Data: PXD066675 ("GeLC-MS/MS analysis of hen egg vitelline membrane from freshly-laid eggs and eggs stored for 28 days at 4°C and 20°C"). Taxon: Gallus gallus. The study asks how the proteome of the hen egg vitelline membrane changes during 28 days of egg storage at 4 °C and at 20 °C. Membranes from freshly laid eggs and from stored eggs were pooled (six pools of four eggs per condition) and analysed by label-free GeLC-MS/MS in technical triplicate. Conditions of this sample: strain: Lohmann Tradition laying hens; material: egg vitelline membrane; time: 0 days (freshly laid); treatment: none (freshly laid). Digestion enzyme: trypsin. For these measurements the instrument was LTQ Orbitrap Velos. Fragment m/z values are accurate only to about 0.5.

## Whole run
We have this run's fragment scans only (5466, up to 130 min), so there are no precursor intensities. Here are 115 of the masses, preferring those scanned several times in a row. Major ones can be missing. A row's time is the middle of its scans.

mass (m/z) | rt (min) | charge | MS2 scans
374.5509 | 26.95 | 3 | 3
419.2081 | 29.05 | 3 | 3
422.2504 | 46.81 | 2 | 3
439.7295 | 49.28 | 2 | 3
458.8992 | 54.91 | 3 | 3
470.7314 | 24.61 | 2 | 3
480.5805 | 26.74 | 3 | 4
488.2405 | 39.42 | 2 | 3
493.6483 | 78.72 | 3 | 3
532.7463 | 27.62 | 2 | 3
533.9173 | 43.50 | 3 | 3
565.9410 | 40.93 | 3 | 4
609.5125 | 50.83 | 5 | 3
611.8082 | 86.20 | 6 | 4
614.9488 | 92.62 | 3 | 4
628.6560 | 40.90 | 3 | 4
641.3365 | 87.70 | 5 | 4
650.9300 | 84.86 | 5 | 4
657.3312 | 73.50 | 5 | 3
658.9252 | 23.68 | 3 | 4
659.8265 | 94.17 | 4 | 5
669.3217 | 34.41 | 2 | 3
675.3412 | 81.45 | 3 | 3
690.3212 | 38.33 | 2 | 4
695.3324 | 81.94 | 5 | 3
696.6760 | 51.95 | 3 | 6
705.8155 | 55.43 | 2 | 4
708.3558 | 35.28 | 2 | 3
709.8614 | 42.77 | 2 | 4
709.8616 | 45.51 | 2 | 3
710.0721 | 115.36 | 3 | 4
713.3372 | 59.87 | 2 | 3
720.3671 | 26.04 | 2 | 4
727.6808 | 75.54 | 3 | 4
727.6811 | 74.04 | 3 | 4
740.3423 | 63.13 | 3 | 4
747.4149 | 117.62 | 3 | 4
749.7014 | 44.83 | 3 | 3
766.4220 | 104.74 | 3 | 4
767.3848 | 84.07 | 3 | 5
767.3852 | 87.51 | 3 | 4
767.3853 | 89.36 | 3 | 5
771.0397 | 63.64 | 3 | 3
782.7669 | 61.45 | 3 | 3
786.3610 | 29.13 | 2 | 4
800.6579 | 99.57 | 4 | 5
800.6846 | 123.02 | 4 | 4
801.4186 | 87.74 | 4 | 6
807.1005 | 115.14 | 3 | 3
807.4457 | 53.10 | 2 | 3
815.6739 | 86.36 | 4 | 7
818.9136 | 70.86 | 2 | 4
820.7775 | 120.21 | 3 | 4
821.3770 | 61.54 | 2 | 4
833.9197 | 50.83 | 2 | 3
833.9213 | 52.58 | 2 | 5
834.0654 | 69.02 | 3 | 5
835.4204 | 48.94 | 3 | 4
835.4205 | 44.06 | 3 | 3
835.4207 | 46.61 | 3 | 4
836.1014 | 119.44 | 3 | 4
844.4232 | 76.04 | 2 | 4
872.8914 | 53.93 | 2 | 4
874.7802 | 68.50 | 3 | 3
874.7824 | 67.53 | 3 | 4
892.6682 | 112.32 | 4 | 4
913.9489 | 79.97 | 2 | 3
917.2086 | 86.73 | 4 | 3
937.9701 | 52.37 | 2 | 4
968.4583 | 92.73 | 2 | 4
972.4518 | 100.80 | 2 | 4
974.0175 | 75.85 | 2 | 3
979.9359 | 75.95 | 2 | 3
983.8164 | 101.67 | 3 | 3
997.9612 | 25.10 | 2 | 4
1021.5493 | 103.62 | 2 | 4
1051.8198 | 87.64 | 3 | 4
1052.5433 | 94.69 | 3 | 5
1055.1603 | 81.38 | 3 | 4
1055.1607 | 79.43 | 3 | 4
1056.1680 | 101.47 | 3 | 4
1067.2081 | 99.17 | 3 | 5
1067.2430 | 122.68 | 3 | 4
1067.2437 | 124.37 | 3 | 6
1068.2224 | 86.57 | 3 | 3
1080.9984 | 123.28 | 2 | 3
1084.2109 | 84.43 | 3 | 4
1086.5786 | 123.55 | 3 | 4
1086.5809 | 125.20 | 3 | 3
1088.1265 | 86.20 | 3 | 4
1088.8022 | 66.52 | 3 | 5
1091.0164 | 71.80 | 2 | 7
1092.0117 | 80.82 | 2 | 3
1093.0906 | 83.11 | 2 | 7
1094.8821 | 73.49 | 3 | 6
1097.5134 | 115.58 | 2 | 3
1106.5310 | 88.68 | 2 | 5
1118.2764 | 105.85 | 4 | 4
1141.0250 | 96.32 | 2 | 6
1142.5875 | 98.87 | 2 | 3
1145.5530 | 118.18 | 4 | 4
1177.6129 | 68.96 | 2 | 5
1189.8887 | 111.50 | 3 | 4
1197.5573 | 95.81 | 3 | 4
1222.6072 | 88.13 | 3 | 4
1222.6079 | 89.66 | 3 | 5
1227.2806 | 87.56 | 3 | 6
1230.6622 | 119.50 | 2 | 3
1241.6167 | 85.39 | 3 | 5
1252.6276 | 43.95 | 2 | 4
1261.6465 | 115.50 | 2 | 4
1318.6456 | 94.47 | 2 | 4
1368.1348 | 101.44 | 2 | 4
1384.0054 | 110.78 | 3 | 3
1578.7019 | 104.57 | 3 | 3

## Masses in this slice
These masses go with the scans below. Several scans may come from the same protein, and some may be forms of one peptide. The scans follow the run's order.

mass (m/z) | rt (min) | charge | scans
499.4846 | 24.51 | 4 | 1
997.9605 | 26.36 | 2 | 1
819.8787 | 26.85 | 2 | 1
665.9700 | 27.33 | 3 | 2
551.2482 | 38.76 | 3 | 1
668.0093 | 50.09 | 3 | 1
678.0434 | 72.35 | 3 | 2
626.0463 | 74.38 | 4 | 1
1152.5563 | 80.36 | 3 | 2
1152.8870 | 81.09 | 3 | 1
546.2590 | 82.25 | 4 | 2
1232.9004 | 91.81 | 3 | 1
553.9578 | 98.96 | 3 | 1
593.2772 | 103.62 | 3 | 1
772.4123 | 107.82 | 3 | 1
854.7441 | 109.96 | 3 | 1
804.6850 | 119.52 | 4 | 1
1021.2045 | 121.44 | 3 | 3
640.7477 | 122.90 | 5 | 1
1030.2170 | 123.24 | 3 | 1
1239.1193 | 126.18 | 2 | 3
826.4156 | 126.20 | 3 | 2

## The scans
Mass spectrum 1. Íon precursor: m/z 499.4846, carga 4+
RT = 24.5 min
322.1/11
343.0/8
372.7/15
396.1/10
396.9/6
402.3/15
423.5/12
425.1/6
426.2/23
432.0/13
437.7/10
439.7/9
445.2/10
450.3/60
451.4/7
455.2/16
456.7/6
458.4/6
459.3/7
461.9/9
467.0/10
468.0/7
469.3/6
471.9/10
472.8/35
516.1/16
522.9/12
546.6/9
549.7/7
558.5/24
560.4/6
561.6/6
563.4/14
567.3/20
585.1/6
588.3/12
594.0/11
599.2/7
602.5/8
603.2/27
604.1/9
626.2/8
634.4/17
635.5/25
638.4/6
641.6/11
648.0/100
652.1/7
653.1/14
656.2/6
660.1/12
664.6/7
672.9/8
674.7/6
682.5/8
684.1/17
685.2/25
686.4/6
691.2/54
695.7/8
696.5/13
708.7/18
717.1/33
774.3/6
Annotated peaks: 450.3 = y3, 717.1 = b15++, 567.3 = b12++, 563.4 = y4, 660.1 = b14++, 322.1 = y2, 451.4 = y3 13C, 560.4 = b5
Likeliest peptide: SEKSQGGGDDTAANNIQFR 0.99
From: Vitelline membrane outer layer protein 1 (VMO1, P41366)

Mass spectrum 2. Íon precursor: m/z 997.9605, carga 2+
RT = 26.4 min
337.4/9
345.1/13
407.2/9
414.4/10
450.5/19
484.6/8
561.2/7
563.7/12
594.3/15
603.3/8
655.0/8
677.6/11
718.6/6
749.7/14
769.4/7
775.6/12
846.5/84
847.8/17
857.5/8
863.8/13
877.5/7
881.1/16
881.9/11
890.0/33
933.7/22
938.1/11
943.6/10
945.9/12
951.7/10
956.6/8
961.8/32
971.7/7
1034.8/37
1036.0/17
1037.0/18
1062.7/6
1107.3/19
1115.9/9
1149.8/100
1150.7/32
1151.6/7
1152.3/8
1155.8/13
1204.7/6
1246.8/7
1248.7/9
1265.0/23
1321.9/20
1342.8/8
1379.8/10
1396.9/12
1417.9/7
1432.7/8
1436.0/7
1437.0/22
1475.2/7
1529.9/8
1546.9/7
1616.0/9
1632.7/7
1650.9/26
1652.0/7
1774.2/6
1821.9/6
Annotated peaks: 1149.8 = y10, 846.5 = b9, 1034.8 = y9, 890.0 = y17++, 1150.7 = y10 13C, 961.8 = b10, 1650.9 = y16, 1265.0 = y11, 933.7 = y8, 1321.9 = y12, 450.5 = y3, 881.1 = y17-H2O++, 945.9 = y18-H2O++, 563.7 = y4, 677.6 = y5, 414.4 = b4-H2O, 943.6 = b10-H2O, 1432.7 = b15, 1417.9 = y14-H2O, 1246.8 = y11-H2O, 1652.0 = y16 13C, 1546.9 = y15-NH3, 1436.0 = y14, 1062.7 = b11, 718.6 = y14++, 1204.7 = b13
Likeliest peptide: SEKSQGGGDDTAANNIQFR 0.99
From: Vitelline membrane outer layer protein 1 (VMO1, P41366)

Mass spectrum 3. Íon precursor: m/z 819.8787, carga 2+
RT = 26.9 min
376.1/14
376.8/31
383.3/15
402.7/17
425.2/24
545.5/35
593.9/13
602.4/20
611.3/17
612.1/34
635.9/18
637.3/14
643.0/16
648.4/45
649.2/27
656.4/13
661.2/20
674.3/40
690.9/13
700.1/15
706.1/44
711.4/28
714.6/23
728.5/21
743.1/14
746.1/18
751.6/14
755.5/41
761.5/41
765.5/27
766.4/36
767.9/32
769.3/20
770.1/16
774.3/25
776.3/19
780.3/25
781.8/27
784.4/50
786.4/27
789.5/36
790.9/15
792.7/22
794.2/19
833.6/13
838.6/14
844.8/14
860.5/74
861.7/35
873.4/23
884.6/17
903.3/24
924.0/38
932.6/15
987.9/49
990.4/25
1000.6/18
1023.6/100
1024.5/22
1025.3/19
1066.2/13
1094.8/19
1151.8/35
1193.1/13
Annotated peaks: 1023.6 = y7, 860.5 = y6, 648.4 = y10++, 706.1 = y11++, 761.5 = b7-H2O, 755.5 = y12++, 674.3 = y5, 545.5 = y4, 1151.8 = y8, 612.1 = b10++, 1024.5 = y7 13C, 1094.8 = b9, 383.3 = b4-H2O, 656.4 = y5-H2O
Likeliest peptide: EVDGSKYWEQNQR 0.99
From: Ovostatin (P20740)

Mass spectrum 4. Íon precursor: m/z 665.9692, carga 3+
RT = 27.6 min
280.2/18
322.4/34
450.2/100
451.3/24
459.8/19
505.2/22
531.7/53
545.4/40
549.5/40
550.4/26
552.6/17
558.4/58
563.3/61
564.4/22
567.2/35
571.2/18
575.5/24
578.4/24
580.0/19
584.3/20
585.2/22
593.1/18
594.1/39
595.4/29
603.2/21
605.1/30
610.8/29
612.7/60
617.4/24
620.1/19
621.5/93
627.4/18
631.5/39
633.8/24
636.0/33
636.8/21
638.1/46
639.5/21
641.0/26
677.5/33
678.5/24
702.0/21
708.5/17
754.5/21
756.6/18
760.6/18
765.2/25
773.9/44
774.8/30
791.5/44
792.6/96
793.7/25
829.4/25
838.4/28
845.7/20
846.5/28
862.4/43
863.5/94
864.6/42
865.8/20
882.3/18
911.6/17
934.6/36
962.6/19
Against scan 1, the neutral mass is about 0.98 Da heavier. Shared peaks include scan 1's y2, y3 and y4.
Annotated peaks: 450.2 = y3, 792.6 = y6, 863.5 = y7, 563.3 = y4, 531.7 = b11++, 773.9 = b16++, 864.6 = y7 13C, 545.4 = y4-H2O, 594.1 = y17+++ or b13-H2O++, 934.6 = y8, 322.4 = y2, 677.5 = y5, 846.5 = b9, 793.7 = y6 13C, 617.4 = b6, 451.3 = y3 13C, 564.4 = y4 13C, 911.6 = b18++
Likeliest peptide: SEKSQGGGDDTAAN[Deamidated]NIQFR 0.55 / SEKSQGGGDDTAANN[Deamidated]IQFR 0.40
From: Vitelline membrane outer layer protein 1 (VMO1, P41366)

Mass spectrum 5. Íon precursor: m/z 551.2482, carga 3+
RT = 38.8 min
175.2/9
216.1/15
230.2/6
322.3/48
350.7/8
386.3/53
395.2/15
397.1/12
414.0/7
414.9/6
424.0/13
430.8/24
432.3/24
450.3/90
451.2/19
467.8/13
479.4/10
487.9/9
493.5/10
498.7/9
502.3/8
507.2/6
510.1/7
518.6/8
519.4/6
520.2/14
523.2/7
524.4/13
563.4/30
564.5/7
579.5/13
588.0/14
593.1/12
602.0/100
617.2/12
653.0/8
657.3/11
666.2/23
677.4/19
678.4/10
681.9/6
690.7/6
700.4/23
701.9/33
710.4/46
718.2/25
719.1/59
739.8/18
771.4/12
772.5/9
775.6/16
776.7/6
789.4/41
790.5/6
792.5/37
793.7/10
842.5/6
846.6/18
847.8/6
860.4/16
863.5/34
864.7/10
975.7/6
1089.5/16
Against scan 2, the neutral mass is about 343.18 Da lighter. The peaks in common include that scan's y3, y4, y5 and y14++. Moved by the same mass: that scan's b15 to 1089.5 (b12 here).
Annotated peaks: 602.0 = b13++, 450.3 = y3, 719.1 = y14++, 386.3 = b9-H2O++, 322.3 = y2, 789.4 = b9, 792.5 = y6, 863.5 = y7, 563.4 = y4, 432.3 = y3-H2O or y7++, 430.8 = b10++, 666.2 = b14++, 677.4 = y5, 451.2 = y3 13C, 860.4 = b10, 1089.5 = b12, 395.2 = b9++, 216.1 = b2, 467.8 = y8++, 397.1 = y6++, 593.1 = b13-H2O++, 771.4 = b9-H2O, 617.2 = b7, 479.4 = b11-H2O++, 678.4 = y5 13C, 864.7 = y7 13C, 793.7 = y6 13C, 175.2 = y1, 502.3 = b6, 518.6 = y9++, 653.0 = y12-H2O++, 564.5 = y4 13C, 790.5 = b9 13C, 690.7 = y13++
Likeliest peptide: SQGGGDDTAAN[Deamidated]NIQFR 0.65 / SQGGGDDTAANN[Deamidated]IQFR 0.30
From: Vitelline membrane outer layer protein 1 (VMO1, P41366)

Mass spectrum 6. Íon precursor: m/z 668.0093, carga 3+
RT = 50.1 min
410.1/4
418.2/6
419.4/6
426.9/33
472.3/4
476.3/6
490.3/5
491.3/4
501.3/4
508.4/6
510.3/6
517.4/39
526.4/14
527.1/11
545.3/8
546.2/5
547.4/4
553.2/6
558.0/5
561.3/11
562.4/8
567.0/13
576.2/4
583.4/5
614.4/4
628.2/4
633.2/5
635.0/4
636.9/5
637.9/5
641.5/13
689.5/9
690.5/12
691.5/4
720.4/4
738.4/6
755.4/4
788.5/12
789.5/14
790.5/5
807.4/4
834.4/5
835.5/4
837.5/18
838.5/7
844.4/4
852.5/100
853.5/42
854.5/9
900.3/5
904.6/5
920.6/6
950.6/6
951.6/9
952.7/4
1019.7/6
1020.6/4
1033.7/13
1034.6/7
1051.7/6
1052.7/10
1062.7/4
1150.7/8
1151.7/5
Annotated peaks: 852.5 = y8, 853.5 = y8 13C, 517.4 = b9-H2O++, 426.9 = y8++, 837.5 = b7, 526.4 = b9++, 641.5 = y6, 567.0 = b10-H2O++, 1033.7 = b9-H2O, 1052.7 = y10, 951.6 = y9, 1150.7 = b10, 1034.6 = b9-H2O 13C, 838.5 = b7 13C, 1051.7 = b9, 950.6 = b8, 1151.7 = b10 13C, 583.4 = y11++, 755.4 = y7, 952.7 = y9 13C, 720.4 = b6-H2O
Likeliest peptide: TREYTSVITVPNGGHWGK 0.99
From: Vitelline membrane outer layer protein 1 (VMO1, P41366)

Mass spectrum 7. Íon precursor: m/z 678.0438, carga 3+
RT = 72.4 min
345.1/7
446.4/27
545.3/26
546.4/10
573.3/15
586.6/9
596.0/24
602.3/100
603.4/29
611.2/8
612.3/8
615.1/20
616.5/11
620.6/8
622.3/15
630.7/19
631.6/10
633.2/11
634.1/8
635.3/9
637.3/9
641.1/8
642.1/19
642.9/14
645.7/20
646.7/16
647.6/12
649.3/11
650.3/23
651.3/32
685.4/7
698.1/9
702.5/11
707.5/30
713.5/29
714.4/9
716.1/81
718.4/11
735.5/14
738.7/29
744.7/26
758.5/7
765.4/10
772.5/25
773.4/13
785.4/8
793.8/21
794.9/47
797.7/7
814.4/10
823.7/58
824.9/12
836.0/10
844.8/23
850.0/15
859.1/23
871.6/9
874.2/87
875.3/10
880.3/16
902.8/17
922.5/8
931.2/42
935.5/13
Annotated peaks: 602.3 = y6, 874.2 = y17++, 716.1 = b14++, 823.7 = y16++, 794.9 = y15++, 603.4 = y6 13C, 738.7 = y14++, 713.5 = b7, 545.3 = y5, 744.7 = b15++, 772.5 = y8, 793.8 = b16++, 630.7 = b12++, 773.4 = y8 13C, 935.5 = y9, 546.4 = y5 13C, 714.4 = b7 13C, 345.1 = y3, 685.4 = a7
Likeliest peptide: ATLTGLRPGTEYGIGVTAVR 0.99
From: Tenascin (TNC, P10039)

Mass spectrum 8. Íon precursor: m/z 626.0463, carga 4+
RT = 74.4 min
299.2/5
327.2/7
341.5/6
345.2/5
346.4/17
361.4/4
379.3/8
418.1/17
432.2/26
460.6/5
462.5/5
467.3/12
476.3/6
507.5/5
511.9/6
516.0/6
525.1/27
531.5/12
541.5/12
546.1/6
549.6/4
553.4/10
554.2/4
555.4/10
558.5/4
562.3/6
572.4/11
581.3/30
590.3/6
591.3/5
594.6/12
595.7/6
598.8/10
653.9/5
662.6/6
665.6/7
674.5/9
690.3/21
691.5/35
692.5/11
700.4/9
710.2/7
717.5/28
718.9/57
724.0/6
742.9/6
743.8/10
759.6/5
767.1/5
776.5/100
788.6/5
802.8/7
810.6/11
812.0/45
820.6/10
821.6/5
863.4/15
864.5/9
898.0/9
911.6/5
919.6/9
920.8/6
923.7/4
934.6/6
Annotated peaks: 691.5 = y6, 581.3 = y10++, 717.5 = b6, 690.3 = y12++, 346.4 = y6++, 863.4 = b7-NH3, 541.5 = y15+++, 692.5 = y6 13C, 555.4 = b4-H2O or b15-H2O+++, 820.6 = y7, 919.6 = y8, 700.4 = b6-NH3, 674.5 = y6-NH3, 864.5 = b7-NH3 13C, 476.3 = b8++, 920.8 = y8 13C, 507.5 = y4, 821.6 = y7 13C, 361.4 = y3-H2O
Likeliest peptide: QFC[Carbamidomethyl]HSGYAN[Deamidated]GFALKVEPSQFGR 0.45 / QFC[Carbamidomethyl]HSGYANGFALKVEPSQ[Deamidated]FGR 0.20
From: Vitelline membrane outer layer protein 1 (VMO1, P41366), if the peptide is right

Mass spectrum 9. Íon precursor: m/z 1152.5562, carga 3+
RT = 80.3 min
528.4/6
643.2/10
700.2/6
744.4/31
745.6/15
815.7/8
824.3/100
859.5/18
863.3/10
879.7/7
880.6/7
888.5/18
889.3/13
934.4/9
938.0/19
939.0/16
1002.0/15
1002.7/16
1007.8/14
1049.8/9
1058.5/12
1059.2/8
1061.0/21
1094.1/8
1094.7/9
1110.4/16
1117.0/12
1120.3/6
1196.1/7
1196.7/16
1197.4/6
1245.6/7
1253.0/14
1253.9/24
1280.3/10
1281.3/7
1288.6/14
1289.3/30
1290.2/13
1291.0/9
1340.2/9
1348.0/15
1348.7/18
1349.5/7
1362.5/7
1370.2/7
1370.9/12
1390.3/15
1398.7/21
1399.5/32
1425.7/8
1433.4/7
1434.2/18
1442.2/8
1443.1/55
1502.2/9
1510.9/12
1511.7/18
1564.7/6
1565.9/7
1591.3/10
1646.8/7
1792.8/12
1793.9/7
Annotated peaks: 824.3 = y15++, 1443.1 = b26++, 744.4 = y7, 1061.0 = y29+++, 938.0 = y17++, 859.5 = y8, 888.5 = y16++, 745.6 = y7 13C, 1002.0 = y18++, 1253.0 = y23++, 1288.6 = y24++, 1007.8 = y28+++, 1058.5 = y19++, 1510.9 = y28++, 863.3 = b7-NH3, 643.2 = y6 or b5-NH3, 934.4 = b8-NH3, 1049.8 = y19-H2O++, 1425.7 = a13, 1442.2 = y27++, 1094.1 = y20++, 1433.4 = y27-H2O++, 1646.8 = y15, 1196.1 = y22++, 1370.2 = y25++, 1564.7 = b14-NH3
Likeliest peptide: QFC[Carbamidomethyl]HSGYANGFALKVEPSQFGRDDTALNGIR 0.99
From: Vitelline membrane outer layer protein 1 (VMO1, P41366)

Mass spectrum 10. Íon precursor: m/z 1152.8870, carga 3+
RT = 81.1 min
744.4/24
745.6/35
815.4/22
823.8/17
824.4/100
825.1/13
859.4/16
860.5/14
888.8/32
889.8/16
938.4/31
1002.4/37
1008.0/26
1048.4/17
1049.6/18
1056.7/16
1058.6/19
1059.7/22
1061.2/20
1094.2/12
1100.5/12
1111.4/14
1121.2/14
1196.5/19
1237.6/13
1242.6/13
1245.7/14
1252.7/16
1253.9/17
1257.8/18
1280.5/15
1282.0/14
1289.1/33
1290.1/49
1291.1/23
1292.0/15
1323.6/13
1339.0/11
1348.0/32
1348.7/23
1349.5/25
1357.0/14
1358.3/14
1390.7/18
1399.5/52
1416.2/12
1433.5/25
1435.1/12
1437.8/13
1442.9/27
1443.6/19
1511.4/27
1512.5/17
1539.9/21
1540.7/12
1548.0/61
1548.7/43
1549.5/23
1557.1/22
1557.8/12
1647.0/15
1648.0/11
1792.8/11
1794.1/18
Relative to scan 9, the neutral mass is about 0.99 Da heavier. Shared peaks include that scan's y15++, y16++, y17++, y18++, y22++, y24++, y28++ and y28+++.
Annotated peaks: 824.4 = y15++, 1548.0 = b28-H2O++, 1399.5 = y26++, 1290.1 = b23-H2O++, 1002.4 = y18++, 745.6 = y7, 1289.1 = y24++, 888.8 = y16++, 938.4 = y17++, 1511.4 = y28++, 1442.9 = y27++ or b26++, 1008.0 = y28+++, 1557.1 = b28++, 1196.5 = y22++, 1048.4 = b9-NH3, 1253.9 = y23++, 1357.0 = b24++, 1323.6 = b12-NH3
Likeliest peptide: QFC[Carbamidomethyl]HSGYANGFALKVEPSQFGRDDTALN[Deamidated]GIR 0.60 / QFC[Carbamidomethyl]HSGYANGFALKVEPSQ[Deamidated]FGRDDTALNGIR 0.10
From: Vitelline membrane outer layer protein 1 (VMO1, P41366), if the peptide is right

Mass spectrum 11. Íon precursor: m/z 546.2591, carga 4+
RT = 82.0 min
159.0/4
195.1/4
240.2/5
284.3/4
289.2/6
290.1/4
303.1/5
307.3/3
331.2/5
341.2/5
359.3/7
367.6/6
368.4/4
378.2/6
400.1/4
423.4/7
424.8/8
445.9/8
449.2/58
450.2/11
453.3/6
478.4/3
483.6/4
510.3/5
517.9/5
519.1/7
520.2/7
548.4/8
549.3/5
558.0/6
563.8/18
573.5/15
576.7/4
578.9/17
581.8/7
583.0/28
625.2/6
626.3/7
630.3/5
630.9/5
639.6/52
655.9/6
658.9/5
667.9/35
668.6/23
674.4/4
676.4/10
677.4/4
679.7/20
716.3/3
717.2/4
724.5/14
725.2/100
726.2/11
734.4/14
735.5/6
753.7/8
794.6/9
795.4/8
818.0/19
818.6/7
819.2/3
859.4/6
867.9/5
Annotated peaks: no ion series assigned
Likeliest peptide: not identified

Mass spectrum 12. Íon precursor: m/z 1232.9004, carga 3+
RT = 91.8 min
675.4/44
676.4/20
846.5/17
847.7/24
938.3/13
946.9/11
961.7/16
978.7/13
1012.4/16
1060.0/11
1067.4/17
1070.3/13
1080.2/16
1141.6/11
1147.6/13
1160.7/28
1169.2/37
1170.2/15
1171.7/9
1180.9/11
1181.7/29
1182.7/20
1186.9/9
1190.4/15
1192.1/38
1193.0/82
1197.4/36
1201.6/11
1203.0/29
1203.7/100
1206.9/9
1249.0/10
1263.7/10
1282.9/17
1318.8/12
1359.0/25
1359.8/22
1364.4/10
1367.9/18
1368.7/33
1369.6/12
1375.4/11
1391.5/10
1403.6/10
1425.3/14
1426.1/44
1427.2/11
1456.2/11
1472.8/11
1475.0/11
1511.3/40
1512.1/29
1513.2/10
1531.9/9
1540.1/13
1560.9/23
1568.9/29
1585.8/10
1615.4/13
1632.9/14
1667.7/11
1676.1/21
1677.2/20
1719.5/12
Annotated peaks: 1426.1 = b27++ or y26++, 675.4 = y6, 1368.7 = y25++, 1359.0 = y13, 847.7 = y8, 1560.9 = y15, 1359.8 = y13 13C, 676.4 = y6 13C, 846.5 = b9, 1282.9 = y23++, 961.7 = b10, 1190.4 = y21++
Likeliest peptide: SEKSQGGGDDTAANNIQFRC[Carbamidomethyl]SDEAVLVGDGLSWGR 0.90
From: Vitelline membrane outer layer protein 1 (VMO1, P41366)

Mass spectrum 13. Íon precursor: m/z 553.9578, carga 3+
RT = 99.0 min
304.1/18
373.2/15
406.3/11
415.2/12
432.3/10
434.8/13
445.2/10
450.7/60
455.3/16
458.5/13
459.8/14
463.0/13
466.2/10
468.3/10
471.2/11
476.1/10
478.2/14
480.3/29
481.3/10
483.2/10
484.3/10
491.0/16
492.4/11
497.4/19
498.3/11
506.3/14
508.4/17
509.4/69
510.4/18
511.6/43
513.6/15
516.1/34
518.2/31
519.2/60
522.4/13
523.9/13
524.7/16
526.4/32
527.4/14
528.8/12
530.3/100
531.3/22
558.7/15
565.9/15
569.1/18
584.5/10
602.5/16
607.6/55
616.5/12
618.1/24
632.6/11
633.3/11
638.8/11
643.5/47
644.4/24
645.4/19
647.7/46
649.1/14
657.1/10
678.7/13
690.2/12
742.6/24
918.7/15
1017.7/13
Annotated peaks: 530.3 = b5, 509.4 = b9++ or y8++, 643.5 = y5, 644.4 = y5 13C, 742.6 = b7, 531.3 = b5 13C, 497.4 = y4-H2O, 918.7 = y7, 1017.7 = y8 or b9, 458.5 = y3
Likeliest peptide: TQNGEIVQFKGWPR 0.90
From: Disco interacting B (DIP2B, A0A3Q2U035)

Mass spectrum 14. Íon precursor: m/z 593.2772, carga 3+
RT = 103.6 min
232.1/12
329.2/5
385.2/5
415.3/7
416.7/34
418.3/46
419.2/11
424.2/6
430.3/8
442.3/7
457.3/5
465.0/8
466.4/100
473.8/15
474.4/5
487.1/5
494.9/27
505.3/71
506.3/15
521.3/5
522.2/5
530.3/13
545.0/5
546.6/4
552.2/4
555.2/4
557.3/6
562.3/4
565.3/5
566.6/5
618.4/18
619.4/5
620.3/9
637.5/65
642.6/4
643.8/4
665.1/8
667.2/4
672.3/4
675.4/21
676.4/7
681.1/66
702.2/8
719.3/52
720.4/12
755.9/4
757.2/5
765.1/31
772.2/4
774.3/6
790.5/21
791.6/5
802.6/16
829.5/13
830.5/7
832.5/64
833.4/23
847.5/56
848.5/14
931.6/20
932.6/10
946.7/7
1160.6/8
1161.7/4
Annotated peaks: 466.4 = b8++, 505.3 = y4, 681.1 = b13++, 637.5 = b12++, 832.5 = b7, 847.5 = y8, 719.3 = b6, 418.3 = y3, 416.7 = b7++, 765.1 = b14-H2O++, 494.9 = b9++, 833.4 = b7 13C, 790.5 = y7, 675.4 = y6, 931.6 = b8, 618.4 = y5, 802.6 = b15++, 506.3 = y4 13C, 473.8 = y9++, 848.5 = y8 13C, 530.3 = y10++, 232.1 = y2, 720.4 = b6 13C, 419.2 = y3 13C, 932.6 = b8 13C, 620.3 = b5, 465.0 = y9-H2O++, 702.2 = b6-NH3, 1160.6 = b11, 946.7 = y9, 676.4 = y6 13C, 415.3 = y8-H2O++, 424.2 = y8++, 457.3 = b8-H2O++, 619.4 = y5 13C, 791.6 = y7 13C, 1161.7 = b11 13C
Likeliest peptide: C[Carbamidomethyl]SD[Carbamidomethyl]EAVLVGDGLSWGR 0.30 / C[Carbamidomethyl]SDE[Carbamidomethyl]AVLVGDGLSWGR 0.25 / [Carbamidomethyl]-C[Carbamidomethyl]SDEAVLVGDGLSWGR 0.05
From: Vitelline membrane outer layer protein 1 (VMO1, P41366), if the peptide is right

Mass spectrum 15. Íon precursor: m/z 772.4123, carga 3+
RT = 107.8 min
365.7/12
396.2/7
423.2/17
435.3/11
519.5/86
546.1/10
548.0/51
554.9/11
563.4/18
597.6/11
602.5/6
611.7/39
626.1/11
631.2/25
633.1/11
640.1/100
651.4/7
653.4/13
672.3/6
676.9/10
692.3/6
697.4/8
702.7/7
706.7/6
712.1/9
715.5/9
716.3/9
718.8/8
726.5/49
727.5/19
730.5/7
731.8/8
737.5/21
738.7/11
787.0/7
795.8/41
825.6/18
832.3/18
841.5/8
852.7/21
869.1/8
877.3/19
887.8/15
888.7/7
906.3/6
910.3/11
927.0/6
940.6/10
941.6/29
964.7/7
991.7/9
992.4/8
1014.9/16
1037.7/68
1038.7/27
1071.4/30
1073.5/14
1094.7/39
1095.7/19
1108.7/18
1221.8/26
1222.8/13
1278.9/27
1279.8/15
Annotated peaks: 640.1 = b12++, 519.5 = y8++, 1037.7 = y8, 548.0 = y9++, 726.5 = y5, 795.8 = b15++, 1094.7 = y9, 611.7 = b11++, 1071.4 = b19++, 1038.7 = y8 13C, 1278.9 = b12, 1221.8 = b11, 631.2 = b12-H2O++, 1095.7 = y9 13C, 877.3 = b16++, 727.5 = y5 13C, 832.3 = y15++, 563.4 = y4, 825.6 = y6, 1108.7 = b10, 1014.9 = b18++, 1279.8 = b12 13C, 1073.5 = y18++, 653.4 = b5, 1222.8 = b11 13C, 554.9 = b10++, 633.1 = y11++, 435.3 = y3, 910.3 = y16++, 940.6 = y7, 546.1 = b10-H2O++, 991.7 = y17++, 964.7 = b8, 602.5 = b11-H2O++
Likeliest peptide: GLYYRPLTSGLGPDVYQFLR 0.99
From: Ovostatin (P20740)

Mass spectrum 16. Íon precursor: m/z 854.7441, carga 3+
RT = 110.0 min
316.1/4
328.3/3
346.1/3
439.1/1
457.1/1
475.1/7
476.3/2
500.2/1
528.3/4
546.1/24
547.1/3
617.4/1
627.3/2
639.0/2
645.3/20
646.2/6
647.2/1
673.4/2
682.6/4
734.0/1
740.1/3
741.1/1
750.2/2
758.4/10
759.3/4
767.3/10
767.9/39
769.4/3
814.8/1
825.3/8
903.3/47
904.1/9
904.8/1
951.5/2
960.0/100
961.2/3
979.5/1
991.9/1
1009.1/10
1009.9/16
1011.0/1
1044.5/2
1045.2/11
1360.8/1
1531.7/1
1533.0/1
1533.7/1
Annotated peaks: 960.0 = y17++, 903.3 = y16++, 546.1 = b5, 645.3 = b6, 758.4 = b7, 767.3 = y13++, 1009.1 = y18++, 825.3 = y14++, 475.1 = b4, 646.2 = b6 13C, 759.3 = b7 13C, 682.6 = y11++, 528.3 = b5-H2O, 547.1 = b5 13C, 346.1 = b3, 627.3 = b6-H2O, 476.3 = b4 13C, 673.4 = y5
Likeliest peptide: C[Pyro-carbamidomethyl]SDEAVLVGDGLSWGRFGPWSKR 0.70
From: Vitelline membrane outer layer protein 1 (VMO1, P41366), if the peptide is right

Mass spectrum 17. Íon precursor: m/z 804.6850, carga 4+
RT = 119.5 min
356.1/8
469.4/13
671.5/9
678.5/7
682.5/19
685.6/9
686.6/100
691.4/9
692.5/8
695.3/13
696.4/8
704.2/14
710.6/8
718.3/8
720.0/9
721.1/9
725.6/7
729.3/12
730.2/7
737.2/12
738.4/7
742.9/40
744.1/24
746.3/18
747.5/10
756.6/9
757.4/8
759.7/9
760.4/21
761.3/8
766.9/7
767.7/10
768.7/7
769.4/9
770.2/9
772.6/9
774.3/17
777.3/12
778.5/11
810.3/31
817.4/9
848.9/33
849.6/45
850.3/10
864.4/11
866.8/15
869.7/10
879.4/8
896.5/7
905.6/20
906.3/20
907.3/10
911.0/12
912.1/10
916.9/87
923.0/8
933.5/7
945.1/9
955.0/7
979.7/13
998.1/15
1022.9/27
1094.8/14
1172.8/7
Annotated peaks: 686.6 = y12++, 916.9 = y25+++, 742.9 = y13++, 848.9 = y15++, 810.3 = b15++, 1022.9 = y18++, 760.4 = b14++, 905.6 = y16++, 866.8 = b16++, 469.4 = b4, 729.3 = b6, 777.3 = y21+++, 720.0 = y19+++, 769.4 = y6-H2O, 356.1 = b3, 923.0 = b17++, 896.5 = y16-H2O++, 1172.8 = b11, 730.2 = b6 13C
Likeliest peptide: ILELPYASGDLSM[Oxidation]LVLLPDEVSGLERIEK 0.90
From: Ovalbumin-related protein Y (SERPINB14B, P01014)

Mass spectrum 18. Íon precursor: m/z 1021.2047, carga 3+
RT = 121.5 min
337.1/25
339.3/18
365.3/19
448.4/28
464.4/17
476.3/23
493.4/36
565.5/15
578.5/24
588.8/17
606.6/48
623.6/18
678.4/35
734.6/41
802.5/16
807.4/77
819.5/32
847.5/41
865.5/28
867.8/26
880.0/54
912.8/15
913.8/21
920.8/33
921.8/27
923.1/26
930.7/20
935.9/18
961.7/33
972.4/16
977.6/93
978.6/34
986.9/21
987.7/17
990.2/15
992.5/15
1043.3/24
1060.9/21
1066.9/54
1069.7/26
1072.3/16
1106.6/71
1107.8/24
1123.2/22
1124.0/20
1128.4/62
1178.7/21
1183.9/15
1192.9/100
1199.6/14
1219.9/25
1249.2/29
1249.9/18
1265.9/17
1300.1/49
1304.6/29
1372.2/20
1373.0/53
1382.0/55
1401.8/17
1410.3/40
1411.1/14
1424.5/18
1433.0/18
Annotated peaks: 1192.9 = b22++, 977.6 = y9, 807.4 = y7, 1106.6 = y10, 1128.4 = b21++, 1066.9 = y19++, 880.0 = y16++, 1300.1 = b24++, 678.4 = y6, 1304.6 = b12, 1249.2 = b23++, 923.1 = y17++, 1043.3 = b19++, 1123.2 = y20++, 1372.2 = b25-H2O++, 1424.5 = y26++, 1265.9 = y23++, 464.4 = y4, 1401.8 = y13-H2O, 1199.6 = b11-H2O
Likeliest peptide: DVTDTTALITWSKPLAEIEGIELTYGPK 0.99
From: Tenascin (TNC, P10039)

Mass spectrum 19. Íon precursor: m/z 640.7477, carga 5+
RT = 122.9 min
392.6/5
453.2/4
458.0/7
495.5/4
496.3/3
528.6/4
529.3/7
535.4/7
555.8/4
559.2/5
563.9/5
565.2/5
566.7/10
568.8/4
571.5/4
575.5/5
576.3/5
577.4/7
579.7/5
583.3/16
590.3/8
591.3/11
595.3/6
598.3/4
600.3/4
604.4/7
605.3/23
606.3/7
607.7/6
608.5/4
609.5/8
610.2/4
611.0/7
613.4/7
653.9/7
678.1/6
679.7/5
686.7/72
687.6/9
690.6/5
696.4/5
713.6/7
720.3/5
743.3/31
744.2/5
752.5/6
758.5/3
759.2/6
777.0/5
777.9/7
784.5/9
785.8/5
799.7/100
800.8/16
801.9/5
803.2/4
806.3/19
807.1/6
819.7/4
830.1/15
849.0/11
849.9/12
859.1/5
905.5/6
Annotated peaks: 799.7 = y14++, 686.7 = y12++, 743.3 = y13++ or b14-H2O++, 849.0 = y15++, 566.7 = y15+++
Likeliest peptide: ILELPYASGDLSMLVLLPDEVSGLERIEK 0.90
From: Ovalbumin-related protein Y (SERPINB14B, P01014)

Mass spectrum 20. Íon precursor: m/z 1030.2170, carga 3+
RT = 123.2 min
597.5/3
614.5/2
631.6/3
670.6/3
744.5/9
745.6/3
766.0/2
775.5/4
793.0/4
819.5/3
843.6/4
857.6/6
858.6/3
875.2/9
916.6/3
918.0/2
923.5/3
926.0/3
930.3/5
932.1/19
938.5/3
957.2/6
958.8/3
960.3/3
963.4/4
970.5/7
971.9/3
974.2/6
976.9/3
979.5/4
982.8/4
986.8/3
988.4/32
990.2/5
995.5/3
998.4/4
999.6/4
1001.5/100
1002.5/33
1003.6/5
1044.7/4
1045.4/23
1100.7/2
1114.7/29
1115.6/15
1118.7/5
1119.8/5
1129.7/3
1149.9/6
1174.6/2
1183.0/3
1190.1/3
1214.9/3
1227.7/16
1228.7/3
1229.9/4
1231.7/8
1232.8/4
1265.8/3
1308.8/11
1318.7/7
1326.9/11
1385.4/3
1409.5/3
Annotated peaks: 1001.5 = y9, 1002.5 = y9 13C, 988.4 = b8 or b18++, 1114.7 = y10, 1227.7 = y11, 1115.6 = y10 13C, 1326.9 = y12, 1318.7 = b12, 970.5 = b8-H2O, 1044.7 = b19++, 1228.7 = y11 13C
Likeliest peptide: MKILELPYASGDLSMLVLLPDEVSGLER 0.90
From: Ovalbumin-related protein Y (SERPINB14B, P01014)

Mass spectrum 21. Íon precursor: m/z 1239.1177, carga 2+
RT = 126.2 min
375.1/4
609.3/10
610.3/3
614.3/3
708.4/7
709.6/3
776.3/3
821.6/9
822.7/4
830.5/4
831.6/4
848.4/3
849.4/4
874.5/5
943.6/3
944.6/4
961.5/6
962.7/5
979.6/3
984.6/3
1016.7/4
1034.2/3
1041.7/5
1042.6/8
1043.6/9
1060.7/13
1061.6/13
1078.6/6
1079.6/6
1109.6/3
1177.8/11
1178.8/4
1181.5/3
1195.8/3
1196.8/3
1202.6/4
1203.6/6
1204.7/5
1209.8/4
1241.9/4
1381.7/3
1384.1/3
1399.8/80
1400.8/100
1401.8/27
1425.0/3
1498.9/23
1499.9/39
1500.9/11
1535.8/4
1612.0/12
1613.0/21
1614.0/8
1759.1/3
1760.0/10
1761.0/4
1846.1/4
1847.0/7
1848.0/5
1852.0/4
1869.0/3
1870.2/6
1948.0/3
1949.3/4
Annotated peaks: 1399.8 = y12, 1498.9 = y13, 1061.6 = b9-NH3, 1060.7 = b9-H2O, 1612.0 = y14, 609.3 = y5, 821.6 = y7, 708.4 = y6, 961.5 = b8-H2O, 1078.6 = b9, 1041.7 = y9, 822.7 = y7 13C, 849.4 = b7-NH3, 1846.1 = y16, 984.6 = y8, 848.4 = b7-H2O, 610.3 = y5 13C, 1869.0 = b16, 979.6 = b8, 1759.1 = y15, 614.3 = b5-H2O
Likeliest peptide: WGTWTSFLVC[Carbamidomethyl]PTGYLVSFSLR 0.98
From: Vitelline membrane outer layer protein 1 (VMO1, P41366)

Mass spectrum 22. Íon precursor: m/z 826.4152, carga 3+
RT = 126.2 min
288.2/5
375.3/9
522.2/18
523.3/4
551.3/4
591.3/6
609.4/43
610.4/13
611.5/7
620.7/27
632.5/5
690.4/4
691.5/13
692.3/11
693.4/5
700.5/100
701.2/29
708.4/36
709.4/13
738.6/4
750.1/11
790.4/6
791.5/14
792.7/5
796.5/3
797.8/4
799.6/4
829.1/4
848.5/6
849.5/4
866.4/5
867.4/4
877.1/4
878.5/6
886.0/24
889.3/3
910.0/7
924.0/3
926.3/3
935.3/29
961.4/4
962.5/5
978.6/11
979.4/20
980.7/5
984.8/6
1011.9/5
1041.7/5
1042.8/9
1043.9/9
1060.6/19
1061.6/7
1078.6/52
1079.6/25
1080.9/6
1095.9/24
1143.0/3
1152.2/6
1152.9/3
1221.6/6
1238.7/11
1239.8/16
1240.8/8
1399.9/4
The same neutral mass as scan 21, at another charge and at about the same time. Shared peaks include that scan's b8, b9, y5, y6, y9 and y12.
Annotated peaks: 700.5 = y12++, 1078.6 = b9, 609.4 = y5, 708.4 = y6, 935.3 = b16++, 620.7 = y11++, 1079.6 = b9 13C, 1095.9 = b19++, 979.4 = b8, 1060.6 = b9-H2O, 522.2 = y4, 1239.8 = y11, 610.4 = y5 13C, 691.5 = y12-H2O++ or y6-NH3, 709.4 = y6 13C, 978.6 = b17++, 750.1 = y13++, 1238.7 = b10, 375.3 = y3, 1240.8 = y11 13C, 1061.6 = b9-H2O 13C, 591.3 = y5-H2O, 848.5 = b7-H2O, 1152.2 = b20++, 1041.7 = y9, 866.4 = b7, 288.2 = y2, 632.5 = b5, 523.3 = y4 13C, 961.4 = b8-H2O, 738.6 = b13-H2O++, 829.1 = b14++, 690.4 = y6-H2O, 1399.9 = y12
Likeliest peptide: WGTWTSFLVC[Carbamidomethyl]PTGYLVSFSLR 0.99
From: Vitelline membrane outer layer protein 1 (VMO1, P41366)

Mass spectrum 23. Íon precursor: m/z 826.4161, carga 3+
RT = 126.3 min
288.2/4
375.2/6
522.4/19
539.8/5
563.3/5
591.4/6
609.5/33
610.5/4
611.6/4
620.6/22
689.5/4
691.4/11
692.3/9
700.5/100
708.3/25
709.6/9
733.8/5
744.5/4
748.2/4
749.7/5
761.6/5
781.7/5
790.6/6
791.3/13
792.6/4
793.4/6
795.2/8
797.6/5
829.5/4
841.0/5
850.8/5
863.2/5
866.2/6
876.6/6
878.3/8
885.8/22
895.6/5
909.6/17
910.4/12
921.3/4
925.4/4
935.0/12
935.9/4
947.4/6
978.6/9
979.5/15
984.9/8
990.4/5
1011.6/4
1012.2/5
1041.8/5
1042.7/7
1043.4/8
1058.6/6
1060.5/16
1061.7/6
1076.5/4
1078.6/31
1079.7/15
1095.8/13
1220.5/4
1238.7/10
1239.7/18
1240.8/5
The same precursor as scan 22 and at about the same time. Shared peaks include scan 22's b17++, b19++, y2, y4, y5, y11, y11++ and y12++.
Annotated peaks: 700.5 = y12++, 609.5 = y5, 1078.6 = b9, 620.6 = y11++, 885.8 = b15++, 522.4 = y4, 1239.7 = y11, 1060.5 = b9-H2O, 1079.7 = b9 13C, 979.5 = b8, 1095.8 = b19++, 935.0 = b16++, 1238.7 = b10, 978.6 = b17++, 1061.7 = b9-H2O 13C, 591.4 = y5-H2O, 1240.8 = y11 13C, 610.5 = y5 13C, 288.2 = y2
Likeliest peptide: WGTWTSFLVC[Carbamidomethyl]PTGYLVSFSLR 0.99
From: Vitelline membrane outer layer protein 1 (VMO1, P41366)

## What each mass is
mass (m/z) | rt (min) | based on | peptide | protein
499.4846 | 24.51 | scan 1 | SEKSQGGGDDTAANNIQFR | VMO1
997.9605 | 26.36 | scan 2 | SEKSQGGGDDTAANNIQFR | VMO1
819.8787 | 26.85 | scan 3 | EVDGSKYWEQNQR | Ovostatin (P20740)
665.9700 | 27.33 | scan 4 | SEKSQGGGDDTAAN[Deamidated]NIQFR (site uncertain) | VMO1
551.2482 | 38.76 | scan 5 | SQGGGDDTAAN[Deamidated]NIQFR (site uncertain) | VMO1
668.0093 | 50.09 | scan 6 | TREYTSVITVPNGGHWGK | VMO1
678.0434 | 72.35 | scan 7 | ATLTGLRPGTEYGIGVTAVR | TNC
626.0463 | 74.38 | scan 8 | QFC[Carbamidomethyl]HSGYAN[Deamidated]GFALKVEPSQFGR (only a guess) | VMO1, if the peptide is right
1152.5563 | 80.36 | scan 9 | QFC[Carbamidomethyl]HSGYANGFALKVEPSQFGRDDTALNGIR | VMO1
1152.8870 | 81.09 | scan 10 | QFC[Carbamidomethyl]HSGYANGFALKVEPSQFGRDDTALN[Deamidated]GIR (uncertain) | VMO1, if the peptide is right
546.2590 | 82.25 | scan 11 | unlabelled | -
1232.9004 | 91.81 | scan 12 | SEKSQGGGDDTAANNIQFRC[Carbamidomethyl]SDEAVLVGDGLSWGR | VMO1
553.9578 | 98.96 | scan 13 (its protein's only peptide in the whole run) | TQNGEIVQFKGWPR | DIP2B (rests on one peptide)
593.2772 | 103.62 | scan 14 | C[Carbamidomethyl]SD[Carbamidomethyl]EAVLVGDGLSWGR (only a guess) | VMO1, if the peptide is right
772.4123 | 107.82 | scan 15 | GLYYRPLTSGLGPDVYQFLR | Ovostatin (P20740)
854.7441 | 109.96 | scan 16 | C[Pyro-carbamidomethyl]SDEAVLVGDGLSWGRFGPWSKR (uncertain) | VMO1, if the peptide is right
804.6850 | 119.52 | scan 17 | ILELPYASGDLSM[Oxidation]LVLLPDEVSGLERIEK | SERPINB14B
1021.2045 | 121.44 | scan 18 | DVTDTTALITWSKPLAEIEGIELTYGPK | TNC
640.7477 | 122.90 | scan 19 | ILELPYASGDLSMLVLLPDEVSGLERIEK | SERPINB14B
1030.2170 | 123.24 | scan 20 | MKILELPYASGDLSMLVLLPDEVSGLER | SERPINB14B
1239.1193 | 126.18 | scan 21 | WGTWTSFLVC[Carbamidomethyl]PTGYLVSFSLR | VMO1
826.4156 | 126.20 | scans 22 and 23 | WGTWTSFLVC[Carbamidomethyl]PTGYLVSFSLR | VMO1

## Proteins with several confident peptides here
- Scans 1, 2, 4, 5, 6, 9, 12, 21, 22 and 23: 6 peptides of Vitelline membrane outer layer protein 1 (VMO1, P41366). These scans cover residues 22-39, 44-74 and 90-145 of its 183 residues. Scans 8, 10, 14 and 16 may belong here too.
- Scans 3 and 15: 2 peptides of Ovostatin (P20740). These scans cover residues 661-680 and 1177-1189 of its 1473 residues.
- Scans 7 and 18: 2 peptides of Tenascin (TNC, P10039). These scans cover residues 784-811 and 921-940 of its 1808 residues.
- Scans 17, 19 and 20: 2 peptides of Ovalbumin-related protein Y (SERPINB14B, P01014). These scans cover residues 228-258 of its 388 residues.